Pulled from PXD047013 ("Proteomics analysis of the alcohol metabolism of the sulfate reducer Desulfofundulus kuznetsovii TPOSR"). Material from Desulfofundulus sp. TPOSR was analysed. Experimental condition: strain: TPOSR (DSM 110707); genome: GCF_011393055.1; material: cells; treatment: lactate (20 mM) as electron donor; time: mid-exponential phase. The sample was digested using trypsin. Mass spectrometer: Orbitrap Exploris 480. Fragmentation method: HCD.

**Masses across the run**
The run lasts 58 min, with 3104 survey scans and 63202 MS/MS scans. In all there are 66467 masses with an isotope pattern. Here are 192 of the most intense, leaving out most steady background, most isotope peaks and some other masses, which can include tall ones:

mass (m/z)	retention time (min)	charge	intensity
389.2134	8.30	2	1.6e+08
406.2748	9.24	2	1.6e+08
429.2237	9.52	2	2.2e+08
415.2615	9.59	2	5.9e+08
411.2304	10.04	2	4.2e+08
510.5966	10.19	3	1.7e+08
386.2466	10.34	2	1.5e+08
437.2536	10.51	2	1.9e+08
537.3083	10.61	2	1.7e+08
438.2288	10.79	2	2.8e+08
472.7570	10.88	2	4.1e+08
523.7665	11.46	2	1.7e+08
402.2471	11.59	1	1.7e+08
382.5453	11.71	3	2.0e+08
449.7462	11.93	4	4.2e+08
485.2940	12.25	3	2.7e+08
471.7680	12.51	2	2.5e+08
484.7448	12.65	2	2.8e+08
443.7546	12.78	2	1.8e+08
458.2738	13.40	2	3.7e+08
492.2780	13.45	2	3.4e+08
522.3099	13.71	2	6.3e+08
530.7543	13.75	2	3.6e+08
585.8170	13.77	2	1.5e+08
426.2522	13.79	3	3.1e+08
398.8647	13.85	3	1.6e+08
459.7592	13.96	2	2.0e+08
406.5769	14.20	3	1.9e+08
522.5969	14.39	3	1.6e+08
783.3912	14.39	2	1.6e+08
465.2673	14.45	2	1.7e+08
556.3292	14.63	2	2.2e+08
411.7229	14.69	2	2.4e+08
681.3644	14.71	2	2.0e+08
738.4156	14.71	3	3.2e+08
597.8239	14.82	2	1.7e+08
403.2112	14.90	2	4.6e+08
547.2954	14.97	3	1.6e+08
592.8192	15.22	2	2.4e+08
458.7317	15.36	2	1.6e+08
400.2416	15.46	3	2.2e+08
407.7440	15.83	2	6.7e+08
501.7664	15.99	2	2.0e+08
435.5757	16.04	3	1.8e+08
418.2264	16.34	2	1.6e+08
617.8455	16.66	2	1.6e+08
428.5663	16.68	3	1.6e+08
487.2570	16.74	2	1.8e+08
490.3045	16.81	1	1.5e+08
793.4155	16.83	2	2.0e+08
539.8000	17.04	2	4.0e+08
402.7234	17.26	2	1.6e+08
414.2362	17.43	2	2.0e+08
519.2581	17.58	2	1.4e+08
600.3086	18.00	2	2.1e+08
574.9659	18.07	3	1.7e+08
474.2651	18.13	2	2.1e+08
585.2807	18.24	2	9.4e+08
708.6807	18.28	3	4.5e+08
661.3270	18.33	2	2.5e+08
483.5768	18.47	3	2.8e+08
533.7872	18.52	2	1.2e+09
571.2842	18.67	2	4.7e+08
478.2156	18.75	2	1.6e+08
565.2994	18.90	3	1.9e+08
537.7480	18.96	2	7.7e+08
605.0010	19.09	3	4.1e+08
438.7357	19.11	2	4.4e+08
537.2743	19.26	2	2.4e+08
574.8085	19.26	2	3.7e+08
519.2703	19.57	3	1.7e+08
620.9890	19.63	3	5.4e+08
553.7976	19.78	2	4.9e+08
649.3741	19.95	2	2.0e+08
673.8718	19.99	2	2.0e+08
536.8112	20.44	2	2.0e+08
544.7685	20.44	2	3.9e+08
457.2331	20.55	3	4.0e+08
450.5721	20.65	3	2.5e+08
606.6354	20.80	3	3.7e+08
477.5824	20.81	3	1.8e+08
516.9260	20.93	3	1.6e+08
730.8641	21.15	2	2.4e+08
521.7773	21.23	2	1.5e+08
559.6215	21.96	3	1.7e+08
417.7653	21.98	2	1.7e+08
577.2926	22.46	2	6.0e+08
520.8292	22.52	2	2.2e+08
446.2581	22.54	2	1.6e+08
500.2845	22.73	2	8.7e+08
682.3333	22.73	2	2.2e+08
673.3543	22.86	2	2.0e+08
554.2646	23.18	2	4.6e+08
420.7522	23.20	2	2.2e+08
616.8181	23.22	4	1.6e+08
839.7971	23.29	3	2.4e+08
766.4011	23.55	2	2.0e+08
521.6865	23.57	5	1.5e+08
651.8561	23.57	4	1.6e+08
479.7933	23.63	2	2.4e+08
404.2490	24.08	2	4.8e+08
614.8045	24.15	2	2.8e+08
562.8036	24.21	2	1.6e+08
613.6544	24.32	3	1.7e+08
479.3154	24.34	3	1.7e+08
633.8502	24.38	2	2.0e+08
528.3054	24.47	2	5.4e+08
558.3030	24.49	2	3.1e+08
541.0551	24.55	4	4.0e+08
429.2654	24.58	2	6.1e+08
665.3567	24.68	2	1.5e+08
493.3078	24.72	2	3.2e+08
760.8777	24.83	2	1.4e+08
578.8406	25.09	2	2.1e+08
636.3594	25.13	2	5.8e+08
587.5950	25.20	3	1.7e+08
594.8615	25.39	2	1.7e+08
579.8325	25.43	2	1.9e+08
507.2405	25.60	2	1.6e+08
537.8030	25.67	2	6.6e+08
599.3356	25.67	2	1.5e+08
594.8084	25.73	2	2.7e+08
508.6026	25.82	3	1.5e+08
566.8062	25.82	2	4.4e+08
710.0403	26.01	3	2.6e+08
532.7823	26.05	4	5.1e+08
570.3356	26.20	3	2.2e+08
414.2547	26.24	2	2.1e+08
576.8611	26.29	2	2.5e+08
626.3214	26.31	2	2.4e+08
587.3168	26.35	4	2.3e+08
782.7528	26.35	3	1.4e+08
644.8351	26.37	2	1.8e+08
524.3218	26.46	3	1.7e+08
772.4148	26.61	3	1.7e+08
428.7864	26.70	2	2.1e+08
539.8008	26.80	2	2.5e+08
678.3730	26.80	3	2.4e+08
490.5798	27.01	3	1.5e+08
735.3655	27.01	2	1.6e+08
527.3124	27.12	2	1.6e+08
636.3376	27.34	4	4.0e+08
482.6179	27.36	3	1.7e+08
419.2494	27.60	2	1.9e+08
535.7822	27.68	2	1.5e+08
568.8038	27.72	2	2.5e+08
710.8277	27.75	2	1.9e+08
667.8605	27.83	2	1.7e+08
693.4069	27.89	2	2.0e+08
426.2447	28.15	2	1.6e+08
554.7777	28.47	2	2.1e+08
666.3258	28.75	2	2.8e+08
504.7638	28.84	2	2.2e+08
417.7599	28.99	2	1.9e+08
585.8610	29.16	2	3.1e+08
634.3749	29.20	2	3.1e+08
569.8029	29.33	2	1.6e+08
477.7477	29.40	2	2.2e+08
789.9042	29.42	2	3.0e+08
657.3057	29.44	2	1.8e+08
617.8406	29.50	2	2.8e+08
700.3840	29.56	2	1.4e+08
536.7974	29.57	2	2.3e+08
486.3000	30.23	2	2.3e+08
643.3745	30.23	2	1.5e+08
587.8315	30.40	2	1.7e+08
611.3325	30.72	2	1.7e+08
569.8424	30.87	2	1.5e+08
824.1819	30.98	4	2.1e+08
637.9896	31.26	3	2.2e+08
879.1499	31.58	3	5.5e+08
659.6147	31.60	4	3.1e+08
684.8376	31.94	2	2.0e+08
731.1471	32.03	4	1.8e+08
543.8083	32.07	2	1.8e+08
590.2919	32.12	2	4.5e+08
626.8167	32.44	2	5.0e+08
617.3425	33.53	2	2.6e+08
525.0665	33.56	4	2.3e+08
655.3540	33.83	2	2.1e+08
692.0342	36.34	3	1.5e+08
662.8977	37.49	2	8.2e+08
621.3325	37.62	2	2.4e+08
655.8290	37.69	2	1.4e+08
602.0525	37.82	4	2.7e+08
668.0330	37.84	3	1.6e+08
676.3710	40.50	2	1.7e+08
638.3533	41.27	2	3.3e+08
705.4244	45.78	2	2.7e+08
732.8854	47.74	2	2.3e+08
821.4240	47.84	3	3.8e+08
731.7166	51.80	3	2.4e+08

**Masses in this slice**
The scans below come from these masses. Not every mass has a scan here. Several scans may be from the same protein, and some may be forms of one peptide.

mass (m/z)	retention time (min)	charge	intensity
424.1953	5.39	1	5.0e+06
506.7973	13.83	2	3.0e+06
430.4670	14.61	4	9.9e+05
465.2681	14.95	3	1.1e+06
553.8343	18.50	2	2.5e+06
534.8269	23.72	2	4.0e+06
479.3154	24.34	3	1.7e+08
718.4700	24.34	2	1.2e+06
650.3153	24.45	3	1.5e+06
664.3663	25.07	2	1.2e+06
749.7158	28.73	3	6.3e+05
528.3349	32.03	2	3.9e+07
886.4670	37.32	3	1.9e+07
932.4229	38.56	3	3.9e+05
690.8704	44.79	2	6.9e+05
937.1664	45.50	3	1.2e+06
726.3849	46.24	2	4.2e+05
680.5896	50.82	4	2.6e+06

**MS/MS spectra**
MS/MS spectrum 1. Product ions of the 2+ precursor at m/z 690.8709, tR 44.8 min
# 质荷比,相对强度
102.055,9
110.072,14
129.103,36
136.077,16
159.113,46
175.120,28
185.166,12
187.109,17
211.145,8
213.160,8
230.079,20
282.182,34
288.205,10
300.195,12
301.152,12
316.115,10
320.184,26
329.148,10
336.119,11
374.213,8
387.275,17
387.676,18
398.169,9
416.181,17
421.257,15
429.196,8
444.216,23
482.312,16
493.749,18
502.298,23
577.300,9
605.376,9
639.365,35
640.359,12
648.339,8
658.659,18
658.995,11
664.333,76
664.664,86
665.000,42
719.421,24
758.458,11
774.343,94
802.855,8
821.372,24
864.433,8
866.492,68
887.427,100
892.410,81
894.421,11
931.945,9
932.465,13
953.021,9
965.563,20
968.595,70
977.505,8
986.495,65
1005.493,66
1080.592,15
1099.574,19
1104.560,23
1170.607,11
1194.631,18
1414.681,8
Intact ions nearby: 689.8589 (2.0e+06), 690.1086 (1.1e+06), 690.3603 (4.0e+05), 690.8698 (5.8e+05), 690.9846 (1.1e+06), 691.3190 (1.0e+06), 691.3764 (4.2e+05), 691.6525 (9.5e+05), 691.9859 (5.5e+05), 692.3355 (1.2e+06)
Marked peaks:
159.113: a2
175.120: y1
187.109: b2
301.152: b3
398.169: b4-H2O
416.181: b4
421.257: y3
605.376: y5
719.421: y6
866.492: y7
965.563: y8
1080.592: y9
1194.631: y10
Peptide call: SVNDVFNAIFVR, firm, 99%

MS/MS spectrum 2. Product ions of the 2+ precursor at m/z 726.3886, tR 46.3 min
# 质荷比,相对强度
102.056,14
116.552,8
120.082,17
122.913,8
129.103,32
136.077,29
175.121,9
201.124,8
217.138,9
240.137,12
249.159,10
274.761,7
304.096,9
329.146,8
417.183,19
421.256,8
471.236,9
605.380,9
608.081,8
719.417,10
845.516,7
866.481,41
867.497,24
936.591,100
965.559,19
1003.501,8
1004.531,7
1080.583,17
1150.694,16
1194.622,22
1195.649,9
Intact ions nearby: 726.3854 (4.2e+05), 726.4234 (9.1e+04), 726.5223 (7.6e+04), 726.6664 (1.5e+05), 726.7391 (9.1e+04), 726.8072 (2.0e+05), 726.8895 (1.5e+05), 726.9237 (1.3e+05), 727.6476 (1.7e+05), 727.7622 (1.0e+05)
Against scan 1, this peptide measures about 71.04 Da heavier. Recurring here: that scan's y1, y3, y5, y6, y7, y8, y9 and y10.
Marked peaks:
120.082: Imm-F
175.121: y1
240.137: b3-H2O
329.146: internal-VND
421.256: y3
605.380: y5
719.417: y6
866.481: y7
965.559: y8
1080.583: y9
1194.622: y10
Peptide call: ASVNDVFNAIFVR, firm, 99%

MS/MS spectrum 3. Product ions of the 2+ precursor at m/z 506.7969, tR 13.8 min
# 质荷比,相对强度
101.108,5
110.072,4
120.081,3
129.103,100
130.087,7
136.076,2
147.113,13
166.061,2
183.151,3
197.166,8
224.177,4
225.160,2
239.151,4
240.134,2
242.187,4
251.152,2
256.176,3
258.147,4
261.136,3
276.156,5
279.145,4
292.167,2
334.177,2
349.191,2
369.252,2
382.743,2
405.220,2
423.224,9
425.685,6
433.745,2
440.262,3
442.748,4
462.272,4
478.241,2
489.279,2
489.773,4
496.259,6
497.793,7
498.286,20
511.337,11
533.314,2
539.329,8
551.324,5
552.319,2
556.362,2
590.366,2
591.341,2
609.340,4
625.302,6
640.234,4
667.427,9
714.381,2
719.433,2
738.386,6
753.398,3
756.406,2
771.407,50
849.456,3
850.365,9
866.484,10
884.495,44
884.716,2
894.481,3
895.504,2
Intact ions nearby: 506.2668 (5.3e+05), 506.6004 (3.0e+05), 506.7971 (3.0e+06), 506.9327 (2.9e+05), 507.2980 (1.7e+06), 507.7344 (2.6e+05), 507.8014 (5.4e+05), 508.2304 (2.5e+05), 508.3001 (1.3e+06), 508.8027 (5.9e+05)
Marked peaks:
101.108: a1
120.081: Imm-F
129.103: y1-H2O
130.087: y1-NH3
136.076: Imm-Y
147.113: y1
224.177: b2-H2O
225.160: b2-NH3
242.187: b2
258.147: y2-H2O
276.156: y2
292.167: internal-YK
334.177: internal-LGY
405.220: y3-H2O
423.224: y3
433.745: b7++
442.748: y7++
462.272: b4
496.259: internal-GYKF
497.793: p-H2O++
498.286: p-NH3++
533.314: y4-H2O
551.324: y4
590.366: b5
714.381: y5
719.433: b6-H2O
753.398: y6-H2O
771.407: y6
849.456: b7-NH3
866.484: b7
884.495: y7
Peptide call: KLGYKFEK, firm, 99%

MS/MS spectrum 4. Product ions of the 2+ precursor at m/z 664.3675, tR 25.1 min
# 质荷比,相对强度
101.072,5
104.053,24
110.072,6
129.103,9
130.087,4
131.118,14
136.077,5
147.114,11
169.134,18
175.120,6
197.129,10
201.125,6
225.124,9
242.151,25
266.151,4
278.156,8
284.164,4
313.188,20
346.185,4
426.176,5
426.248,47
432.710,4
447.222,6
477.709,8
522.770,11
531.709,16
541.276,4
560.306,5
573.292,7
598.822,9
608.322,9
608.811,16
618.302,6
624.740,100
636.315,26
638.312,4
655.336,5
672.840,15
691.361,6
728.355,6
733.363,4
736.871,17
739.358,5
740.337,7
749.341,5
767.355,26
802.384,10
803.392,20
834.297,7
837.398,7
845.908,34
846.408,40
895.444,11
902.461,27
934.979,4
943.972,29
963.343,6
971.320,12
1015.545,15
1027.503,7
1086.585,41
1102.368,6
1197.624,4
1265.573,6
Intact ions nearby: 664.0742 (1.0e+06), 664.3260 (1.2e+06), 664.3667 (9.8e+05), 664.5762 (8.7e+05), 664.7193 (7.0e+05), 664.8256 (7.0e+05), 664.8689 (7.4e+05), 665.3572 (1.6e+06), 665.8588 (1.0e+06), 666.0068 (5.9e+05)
Marked peaks:
101.072: Imm-Q
129.103: y1-H2O
130.087: y1-NH3
147.114: y1
225.124: b2-NH3
242.151: b2
313.188: b3
447.222: y4
560.306: y5
598.822: y11-H2O++
803.392: y7
902.461: y8
1015.545: y9
1086.585: y10
1197.624: y11-NH3
Peptide call: IQAIVNELNGEK, firm, 99%
Probably co-isolated: GSHSGPLMPVSM(+15.99)QQATPSRFDGPPR, 4+, precursor 664.08. Ions: y1 175.120, b5 426.176, y4 426.248, y5 541.276, b7 636.315, b8 767.355

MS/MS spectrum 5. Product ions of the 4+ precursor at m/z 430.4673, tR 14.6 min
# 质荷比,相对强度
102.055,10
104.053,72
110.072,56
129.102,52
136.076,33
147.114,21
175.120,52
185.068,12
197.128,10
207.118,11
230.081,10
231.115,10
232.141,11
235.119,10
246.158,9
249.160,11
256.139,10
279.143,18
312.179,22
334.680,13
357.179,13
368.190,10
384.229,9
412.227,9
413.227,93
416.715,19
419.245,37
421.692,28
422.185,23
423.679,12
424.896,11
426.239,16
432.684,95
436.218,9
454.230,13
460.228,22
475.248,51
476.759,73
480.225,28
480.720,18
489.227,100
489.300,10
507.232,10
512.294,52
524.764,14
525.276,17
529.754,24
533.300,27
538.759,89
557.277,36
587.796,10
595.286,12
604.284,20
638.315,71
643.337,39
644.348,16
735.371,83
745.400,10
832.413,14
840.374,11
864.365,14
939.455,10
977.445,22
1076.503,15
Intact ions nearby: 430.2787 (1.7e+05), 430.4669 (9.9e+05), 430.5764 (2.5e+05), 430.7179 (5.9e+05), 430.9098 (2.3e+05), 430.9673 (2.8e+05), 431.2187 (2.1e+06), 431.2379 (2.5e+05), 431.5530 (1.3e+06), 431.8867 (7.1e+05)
Marked peaks:
102.055: Imm-E
104.053: Imm-M
110.072: Imm-H
175.120: y1
207.118: y3++
312.179: y2
413.227: y3
419.245: y7-H2O++
423.679: b8-H2O++
432.684: b8++
436.218: b12+++
480.225: b9-H2O++
480.720: b9-NH3++
489.227: b9++
512.294: y4
529.754: b10-H2O++
538.759: b10++
595.286: b11-H2O++
604.284: b11++
643.337: y5
864.365: b8
977.445: b9
1076.503: b10
Peptide call: HT(-18.01)DGDRAEIVMVTHR, speculative, 25%; HTD(-18.01)GDRAEIVMVTHR, speculative, 25%; HTDGD(-18.01)RAEIVMVTHR, speculative, 25%; HTDGDRAE(-18.01)IVMVTHR, speculative, 15%
The peaks do not settle the modification site.

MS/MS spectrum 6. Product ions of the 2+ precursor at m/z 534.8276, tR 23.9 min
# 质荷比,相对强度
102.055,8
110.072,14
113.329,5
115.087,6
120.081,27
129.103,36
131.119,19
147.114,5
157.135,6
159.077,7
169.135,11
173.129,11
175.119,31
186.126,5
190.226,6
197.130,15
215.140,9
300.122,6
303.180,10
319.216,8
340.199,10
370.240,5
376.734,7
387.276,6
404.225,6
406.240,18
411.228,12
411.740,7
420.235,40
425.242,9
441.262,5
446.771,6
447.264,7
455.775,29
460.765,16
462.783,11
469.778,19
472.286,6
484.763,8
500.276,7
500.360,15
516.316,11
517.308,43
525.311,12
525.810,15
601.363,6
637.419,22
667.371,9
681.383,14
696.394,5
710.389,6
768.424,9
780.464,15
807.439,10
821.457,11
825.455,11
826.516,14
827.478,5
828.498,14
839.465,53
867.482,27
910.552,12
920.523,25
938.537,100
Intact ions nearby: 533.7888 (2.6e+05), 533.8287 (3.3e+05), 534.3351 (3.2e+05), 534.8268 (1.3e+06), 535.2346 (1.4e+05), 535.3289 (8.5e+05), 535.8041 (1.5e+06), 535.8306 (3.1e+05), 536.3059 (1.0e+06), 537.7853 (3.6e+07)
Marked peaks: no ion series assigned
Peptide call: unknown

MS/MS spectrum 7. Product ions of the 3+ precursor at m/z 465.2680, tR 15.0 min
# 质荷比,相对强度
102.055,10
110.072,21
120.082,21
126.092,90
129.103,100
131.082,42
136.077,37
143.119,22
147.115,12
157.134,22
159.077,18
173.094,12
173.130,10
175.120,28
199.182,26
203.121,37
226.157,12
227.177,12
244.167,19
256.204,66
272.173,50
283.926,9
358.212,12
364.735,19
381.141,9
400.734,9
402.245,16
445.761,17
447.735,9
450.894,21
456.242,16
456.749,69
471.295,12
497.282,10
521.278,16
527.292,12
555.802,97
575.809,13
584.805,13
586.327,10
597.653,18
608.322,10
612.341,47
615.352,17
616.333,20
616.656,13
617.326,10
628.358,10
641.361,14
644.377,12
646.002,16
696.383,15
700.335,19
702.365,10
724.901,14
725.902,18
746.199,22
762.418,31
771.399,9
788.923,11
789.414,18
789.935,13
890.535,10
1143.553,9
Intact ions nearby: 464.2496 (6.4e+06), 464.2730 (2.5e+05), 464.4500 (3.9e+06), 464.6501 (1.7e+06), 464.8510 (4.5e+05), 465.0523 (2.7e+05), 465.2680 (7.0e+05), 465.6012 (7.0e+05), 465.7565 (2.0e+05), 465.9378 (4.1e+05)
Marked peaks:
102.055: Imm-E
120.082: Imm-F
126.092: Imm-K(ac)-NH3
129.103: y1-H2O
136.077: Imm-Y
143.119: a1
147.115: y1
226.157: y2-H2O
244.167: y2
256.204: a2
358.212: y3
445.761: y7++
527.292: y8++
555.802: y9++
575.809: b9++
612.341: y10++
615.352: y5
762.418: y6
Peptide call: K(+42.01)LGYKFEKNPK, firm, 99%

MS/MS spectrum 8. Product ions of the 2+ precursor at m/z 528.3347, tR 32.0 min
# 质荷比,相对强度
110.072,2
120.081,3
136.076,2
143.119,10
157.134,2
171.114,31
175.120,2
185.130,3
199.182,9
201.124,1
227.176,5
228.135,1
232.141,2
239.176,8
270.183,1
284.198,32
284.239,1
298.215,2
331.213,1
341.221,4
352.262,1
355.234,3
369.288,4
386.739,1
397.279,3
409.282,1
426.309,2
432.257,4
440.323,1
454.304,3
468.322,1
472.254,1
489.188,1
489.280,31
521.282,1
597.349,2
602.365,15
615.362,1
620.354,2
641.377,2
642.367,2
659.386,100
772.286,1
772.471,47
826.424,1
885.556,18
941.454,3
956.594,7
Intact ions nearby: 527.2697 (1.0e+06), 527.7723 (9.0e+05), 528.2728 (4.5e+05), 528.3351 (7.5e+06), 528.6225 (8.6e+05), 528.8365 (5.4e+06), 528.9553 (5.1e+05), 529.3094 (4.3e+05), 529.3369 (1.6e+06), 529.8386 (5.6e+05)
Marked peaks:
143.119: a2
157.134: internal-AL-CO
171.114: b2
175.120: y1
185.130: internal-AL
199.182: internal-LL-CO
201.124: internal-TV
227.176: internal-LL
228.135: internal-GLG
232.141: y2
284.198: b3
298.215: internal-ALL
331.213: y3
341.221: internal-LGLG
355.234: internal-ALLG
369.288: a4
386.739: y8++
397.279: b4
426.309: a5
432.257: y4
454.304: b5
472.254: y5-NH3
489.280: y5
602.365: y6
641.377: y7-H2O
659.386: y7
772.471: y8
885.556: y9
956.594: y10
Peptide call: VALLGLGTVGR, firm, 99%

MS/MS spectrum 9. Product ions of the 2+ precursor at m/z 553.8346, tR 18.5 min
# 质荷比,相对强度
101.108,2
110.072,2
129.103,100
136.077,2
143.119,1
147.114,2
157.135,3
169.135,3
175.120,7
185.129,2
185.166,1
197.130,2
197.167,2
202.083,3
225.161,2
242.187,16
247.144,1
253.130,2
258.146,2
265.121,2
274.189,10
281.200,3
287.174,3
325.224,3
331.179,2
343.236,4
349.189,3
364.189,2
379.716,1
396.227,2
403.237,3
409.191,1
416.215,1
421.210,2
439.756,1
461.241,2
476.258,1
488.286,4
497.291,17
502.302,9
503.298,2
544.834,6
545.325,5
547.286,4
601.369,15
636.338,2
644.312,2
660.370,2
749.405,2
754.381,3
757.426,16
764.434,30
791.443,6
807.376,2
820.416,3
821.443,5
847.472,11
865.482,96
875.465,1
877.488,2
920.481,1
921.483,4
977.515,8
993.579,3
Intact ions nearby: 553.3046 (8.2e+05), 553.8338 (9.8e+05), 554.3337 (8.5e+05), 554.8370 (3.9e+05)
Marked peaks:
101.108: Imm-K
136.077: Imm-Y
175.120: y1
225.161: b2-NH3
242.187: b2
265.121: internal-TY
274.189: y2
325.224: b3-H2O
343.236: b3
364.189: internal-TYV
488.286: b4-H2O
497.291: y8++
502.302: y4
544.834: p-H2O++
545.325: p-NH3++
601.369: y5
764.434: y6
847.472: y7-H2O
865.482: y7
993.579: y8
Peptide call: IKTYVVEVR, firm, 99%
Probably co-isolated: KGYPISGLDR, 2+, precursor 553.31. Ions: b3 349.189, y5 547.286, y6 660.370, y7 757.426, y9 977.515

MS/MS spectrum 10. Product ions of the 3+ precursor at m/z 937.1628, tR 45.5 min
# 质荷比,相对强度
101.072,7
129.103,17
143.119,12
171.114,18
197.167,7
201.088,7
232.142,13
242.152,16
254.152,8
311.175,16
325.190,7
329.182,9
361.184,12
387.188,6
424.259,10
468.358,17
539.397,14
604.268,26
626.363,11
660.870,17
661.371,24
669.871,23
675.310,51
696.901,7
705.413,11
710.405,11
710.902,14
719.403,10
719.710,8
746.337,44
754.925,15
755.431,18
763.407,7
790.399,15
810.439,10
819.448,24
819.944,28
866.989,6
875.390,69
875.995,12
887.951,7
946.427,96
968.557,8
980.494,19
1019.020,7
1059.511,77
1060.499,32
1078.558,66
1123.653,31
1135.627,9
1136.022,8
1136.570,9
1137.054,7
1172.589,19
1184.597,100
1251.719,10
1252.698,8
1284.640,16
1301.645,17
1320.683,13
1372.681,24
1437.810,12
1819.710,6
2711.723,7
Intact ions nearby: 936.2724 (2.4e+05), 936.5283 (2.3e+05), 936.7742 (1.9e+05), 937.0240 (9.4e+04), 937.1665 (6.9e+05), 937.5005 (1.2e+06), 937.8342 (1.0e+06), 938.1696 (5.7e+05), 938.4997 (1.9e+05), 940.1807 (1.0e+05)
Marked peaks:
101.072: Imm-Q
143.119: internal-VA-CO
171.114: internal-VA
201.088: internal-AE
232.142: y2
242.152: internal-LAG
361.184: y3
387.188: internal-SVAE
468.358: b4
539.397: b5
604.268: y5
626.363: b13++
660.870: b14-H2O++
661.371: b14-NH3++
669.871: b14++
675.310: y6
710.405: b15-H2O++
710.902: b15-NH3++
719.403: b15++
746.337: y7
754.925: b16++
755.431: b16++ M+1
810.439: b17-H2O++
819.448: b17++
819.944: b17++ M+1
866.989: b18-H2O++
875.390: y8
875.995: b18++
946.427: y9
1059.511: y10
1123.653: b12
1172.589: y11
1251.719: b13
1284.640: y26++
1301.645: y12
1372.681: y13
1437.810: b15
Peptide call: KILLAGEGGQGVQSVAEILAEAANEEGR, tentative, 50%; KILLAGEGGQGVQSVAEIIAEAANEEGR, tentative, 50%
The sequence fits with Ile and with Leu.

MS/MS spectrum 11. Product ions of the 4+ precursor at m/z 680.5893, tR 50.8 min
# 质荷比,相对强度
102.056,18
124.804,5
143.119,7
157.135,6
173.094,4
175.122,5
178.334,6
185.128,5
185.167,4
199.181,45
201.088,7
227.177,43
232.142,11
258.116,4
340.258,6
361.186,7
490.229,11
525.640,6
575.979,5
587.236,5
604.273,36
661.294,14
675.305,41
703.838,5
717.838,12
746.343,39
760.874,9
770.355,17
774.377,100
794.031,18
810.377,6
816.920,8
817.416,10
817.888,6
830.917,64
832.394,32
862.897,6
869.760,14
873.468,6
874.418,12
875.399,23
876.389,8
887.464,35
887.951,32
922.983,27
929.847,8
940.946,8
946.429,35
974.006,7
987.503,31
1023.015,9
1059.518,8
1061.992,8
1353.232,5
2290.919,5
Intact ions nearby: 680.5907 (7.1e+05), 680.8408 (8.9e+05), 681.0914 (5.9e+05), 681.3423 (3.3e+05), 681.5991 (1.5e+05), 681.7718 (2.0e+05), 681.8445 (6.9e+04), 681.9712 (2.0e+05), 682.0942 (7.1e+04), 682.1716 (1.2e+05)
Marked peaks:
102.056: Imm-E
175.122: y1
199.181: a2
227.177: b2
232.142: y2
340.258: b3
361.186: y3
490.229: y4
587.236: y5-NH3
604.273: y5
661.294: y12-H2O++
675.305: y6
746.343: y7
862.897: y16++
875.399: y8
940.946: y18++
946.429: y9
1059.518: y10
1061.992: y21++
Peptide call: ILLAGEGGQGVQSVAEILAEAANEEGR and a calcium ion in place of two protons (+37.947 Da), position not fixed by the fragments, tentative, 45%; ILLAGEGGQGVQSVAEIIAEAANEEGR and a calcium ion in place of two protons (+37.947 Da), position not fixed by the fragments, tentative, 45%
The sequence fits with Ile and with Leu.

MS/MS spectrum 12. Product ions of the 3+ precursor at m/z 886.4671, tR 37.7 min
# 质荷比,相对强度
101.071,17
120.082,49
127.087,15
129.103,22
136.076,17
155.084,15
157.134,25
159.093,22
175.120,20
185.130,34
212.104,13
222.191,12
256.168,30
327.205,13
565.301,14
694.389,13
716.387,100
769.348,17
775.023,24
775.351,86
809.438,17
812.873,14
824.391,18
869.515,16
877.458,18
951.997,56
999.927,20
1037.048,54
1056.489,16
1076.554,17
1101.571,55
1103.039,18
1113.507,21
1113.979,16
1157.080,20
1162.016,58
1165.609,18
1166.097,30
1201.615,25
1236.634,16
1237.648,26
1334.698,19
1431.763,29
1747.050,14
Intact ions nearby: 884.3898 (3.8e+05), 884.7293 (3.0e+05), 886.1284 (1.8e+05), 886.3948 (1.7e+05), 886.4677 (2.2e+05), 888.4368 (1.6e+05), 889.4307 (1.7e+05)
Marked peaks: no ion series assigned
Peptide call: no reliable match

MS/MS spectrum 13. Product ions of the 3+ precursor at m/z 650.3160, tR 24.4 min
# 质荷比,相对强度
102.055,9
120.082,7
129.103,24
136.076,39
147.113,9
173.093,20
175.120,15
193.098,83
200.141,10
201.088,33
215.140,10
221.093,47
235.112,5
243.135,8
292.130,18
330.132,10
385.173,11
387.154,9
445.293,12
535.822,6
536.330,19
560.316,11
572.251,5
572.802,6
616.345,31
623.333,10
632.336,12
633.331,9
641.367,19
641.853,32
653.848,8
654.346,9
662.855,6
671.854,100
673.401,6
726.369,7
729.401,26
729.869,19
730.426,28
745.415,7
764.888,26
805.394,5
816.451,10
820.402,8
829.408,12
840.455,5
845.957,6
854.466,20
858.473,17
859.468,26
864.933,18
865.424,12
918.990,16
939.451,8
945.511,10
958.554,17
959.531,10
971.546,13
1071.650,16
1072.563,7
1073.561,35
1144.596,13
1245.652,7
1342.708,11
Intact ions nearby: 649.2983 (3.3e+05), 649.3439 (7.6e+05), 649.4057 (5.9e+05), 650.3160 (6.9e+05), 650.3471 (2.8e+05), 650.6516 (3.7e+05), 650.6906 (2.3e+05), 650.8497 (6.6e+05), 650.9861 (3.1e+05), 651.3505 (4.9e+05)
Marked peaks:
102.055: Imm-E
129.103: y1-H2O
136.076: Imm-Y
147.113: y1
173.093: internal-TA
193.098: a2
201.088: internal-AE
221.093: b2
292.130: b3
385.173: internal-ADPT
387.154: internal-AEAD
445.293: y4
560.316: y5
572.802: y11++
623.333: y12++
662.855: y13-H2O++
671.854: y13++
673.401: y6
730.426: y7
764.888: y15++
820.402: y16-H2O++
829.408: y16++
859.468: y8
864.933: y17++
1073.561: y10
1144.596: y11
1245.652: y12
1342.708: y13
Peptide call: GYAEADPTADVEGLDAARK, firm, 99%

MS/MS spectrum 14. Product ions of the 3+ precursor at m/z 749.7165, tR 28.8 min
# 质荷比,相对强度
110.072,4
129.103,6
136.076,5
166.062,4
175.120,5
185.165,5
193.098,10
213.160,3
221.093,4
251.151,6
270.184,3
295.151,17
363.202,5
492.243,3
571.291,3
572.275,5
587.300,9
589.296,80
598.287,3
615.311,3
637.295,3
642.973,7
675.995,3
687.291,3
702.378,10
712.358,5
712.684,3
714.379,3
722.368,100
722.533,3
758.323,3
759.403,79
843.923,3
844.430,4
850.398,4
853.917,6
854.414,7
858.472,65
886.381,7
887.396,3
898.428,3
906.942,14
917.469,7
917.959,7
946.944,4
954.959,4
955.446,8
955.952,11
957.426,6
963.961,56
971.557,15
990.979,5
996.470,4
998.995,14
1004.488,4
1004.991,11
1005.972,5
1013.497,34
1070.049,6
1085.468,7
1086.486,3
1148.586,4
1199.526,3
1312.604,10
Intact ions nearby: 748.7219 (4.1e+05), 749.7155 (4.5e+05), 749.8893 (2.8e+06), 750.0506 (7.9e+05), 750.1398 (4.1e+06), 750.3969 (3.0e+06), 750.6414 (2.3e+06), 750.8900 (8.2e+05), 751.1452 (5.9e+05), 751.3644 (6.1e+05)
Marked peaks: no ion series assigned
Peptide call: no confident match

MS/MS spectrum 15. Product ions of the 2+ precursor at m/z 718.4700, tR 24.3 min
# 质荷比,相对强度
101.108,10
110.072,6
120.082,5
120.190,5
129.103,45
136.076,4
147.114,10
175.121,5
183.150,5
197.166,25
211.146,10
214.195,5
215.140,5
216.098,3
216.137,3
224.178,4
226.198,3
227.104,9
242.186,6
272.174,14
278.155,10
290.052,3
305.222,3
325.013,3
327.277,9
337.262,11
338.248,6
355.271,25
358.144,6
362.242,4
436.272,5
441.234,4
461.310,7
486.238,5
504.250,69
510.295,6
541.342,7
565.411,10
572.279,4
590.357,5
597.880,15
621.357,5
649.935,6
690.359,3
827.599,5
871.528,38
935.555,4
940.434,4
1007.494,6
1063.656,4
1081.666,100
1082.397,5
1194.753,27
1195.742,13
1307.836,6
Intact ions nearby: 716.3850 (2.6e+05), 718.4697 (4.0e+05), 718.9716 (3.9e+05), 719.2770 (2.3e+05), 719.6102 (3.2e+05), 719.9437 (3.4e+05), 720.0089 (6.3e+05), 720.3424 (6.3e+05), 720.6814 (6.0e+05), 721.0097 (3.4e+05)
Marked peaks:
101.108: a1
129.103: y1-H2O
147.114: y1
183.150: internal-LP-CO
211.146: internal-LP
214.195: a2
216.137: internal-SK
224.178: b2-H2O
242.186: b2
327.277: a3
337.262: b3-H2O
338.248: b3-NH3
355.271: b3
362.242: y3
436.272: y8++
461.310: y4
510.295: internal-PAIEV
541.342: y10++
565.411: b5
590.357: y5
597.880: y11++
871.528: y8
1063.656: y10-H2O
1081.666: y10
1194.753: y11
1307.836: y12
Peptide call: KILPIPAIEVSKK, firm, 99%

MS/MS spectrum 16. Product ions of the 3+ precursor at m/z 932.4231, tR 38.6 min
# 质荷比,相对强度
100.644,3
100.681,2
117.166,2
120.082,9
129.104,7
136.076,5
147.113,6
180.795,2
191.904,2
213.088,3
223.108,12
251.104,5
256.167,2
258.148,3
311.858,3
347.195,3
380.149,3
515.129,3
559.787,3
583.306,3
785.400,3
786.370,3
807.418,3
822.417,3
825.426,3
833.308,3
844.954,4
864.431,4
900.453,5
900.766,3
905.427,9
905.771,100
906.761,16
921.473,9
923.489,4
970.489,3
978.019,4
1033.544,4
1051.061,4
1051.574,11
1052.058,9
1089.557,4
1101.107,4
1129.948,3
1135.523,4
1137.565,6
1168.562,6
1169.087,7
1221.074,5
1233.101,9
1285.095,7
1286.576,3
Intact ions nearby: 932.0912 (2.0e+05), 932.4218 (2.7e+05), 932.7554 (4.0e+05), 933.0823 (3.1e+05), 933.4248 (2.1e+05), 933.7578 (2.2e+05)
Marked peaks: no ion series assigned
Peptide call: unknown

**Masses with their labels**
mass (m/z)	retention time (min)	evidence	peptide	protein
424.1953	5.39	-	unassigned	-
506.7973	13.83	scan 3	KLGYKFEK	2-oxoglutarate ferredoxin oxidoreductase subunit gamma (A0A1M6HU81)
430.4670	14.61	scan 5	HT(-18.01)DGDRAEIVMVTHR (site uncertain)	Homoserine dehydrogenase (A0A1M6MCQ2)
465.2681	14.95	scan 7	K(+42.01)LGYKFEKNPK	2-oxoglutarate ferredoxin oxidoreductase subunit gamma (A0A1M6HU81)
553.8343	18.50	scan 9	IKTYVVEVR	nusA
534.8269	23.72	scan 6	unassigned	-
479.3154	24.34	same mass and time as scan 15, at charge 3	KILPIPAIEVSKK	a variant or close relative of 2-oxoglutarate ferredoxin oxidoreductase subunit gamma (A0A1M6HU81)
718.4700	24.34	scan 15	KILPIPAIEVSKK	a variant or close relative of 2-oxoglutarate ferredoxin oxidoreductase subunit gamma (A0A1M6HU81)
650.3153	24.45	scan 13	GYAEADPTADVEGLDAARK	Homoserine dehydrogenase (A0A1M6MCQ2)
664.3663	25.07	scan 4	IQAIVNELNGEK	nusA
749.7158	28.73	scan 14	unassigned	-
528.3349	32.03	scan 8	VALLGLGTVGR	Homoserine dehydrogenase (A0A1M6MCQ2)
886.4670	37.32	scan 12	unassigned	-
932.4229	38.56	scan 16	unassigned	-
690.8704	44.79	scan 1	SVNDVFNAIFVR	Homoserine dehydrogenase (A0A1M6MCQ2)
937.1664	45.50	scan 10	KILLAGEGGQGVQSVAEILAEAANEEGR (I or L uncertain)	2-oxoglutarate ferredoxin oxidoreductase subunit gamma (A0A1M6HU81)
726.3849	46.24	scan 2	ASVNDVFNAIFVR	Homoserine dehydrogenase (A0A1M6MCQ2)
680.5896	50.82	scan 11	ILLAGEGGQGVQSVAEILAEAANEEGR plus a calcium ion in place of two protons (+37.947 Da), site not determined (I or L uncertain)	2-oxoglutarate ferredoxin oxidoreductase subunit gamma (A0A1M6HU81)

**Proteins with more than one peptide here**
- Scans 1, 2, 5, 8 and 13: 5 peptides of Homoserine dehydrogenase (SAMN02745219_03400, A0A1M6MCQ2, Desulfofundulus thermosubterraneus). These scans cover residues 7-17, 188-206, 276-288 and 384-398 of its 429 residues.
- Scans 3, 7, 10, 11 and 15: 5 peptides of 2-oxoglutarate ferredoxin oxidoreductase subunit gamma (SAMN02745219_02102, A0A1M6HU81, Desulfofundulus thermosubterraneus) or of its close relatives.
- Scans 4 and 9: 2 peptides of Transcription termination/antitermination protein NusA (nusA, A0A1M6B4K7, Desulfofundulus thermosubterraneus). These scans cover residues 178-186 and 258-269 of its 361 residues.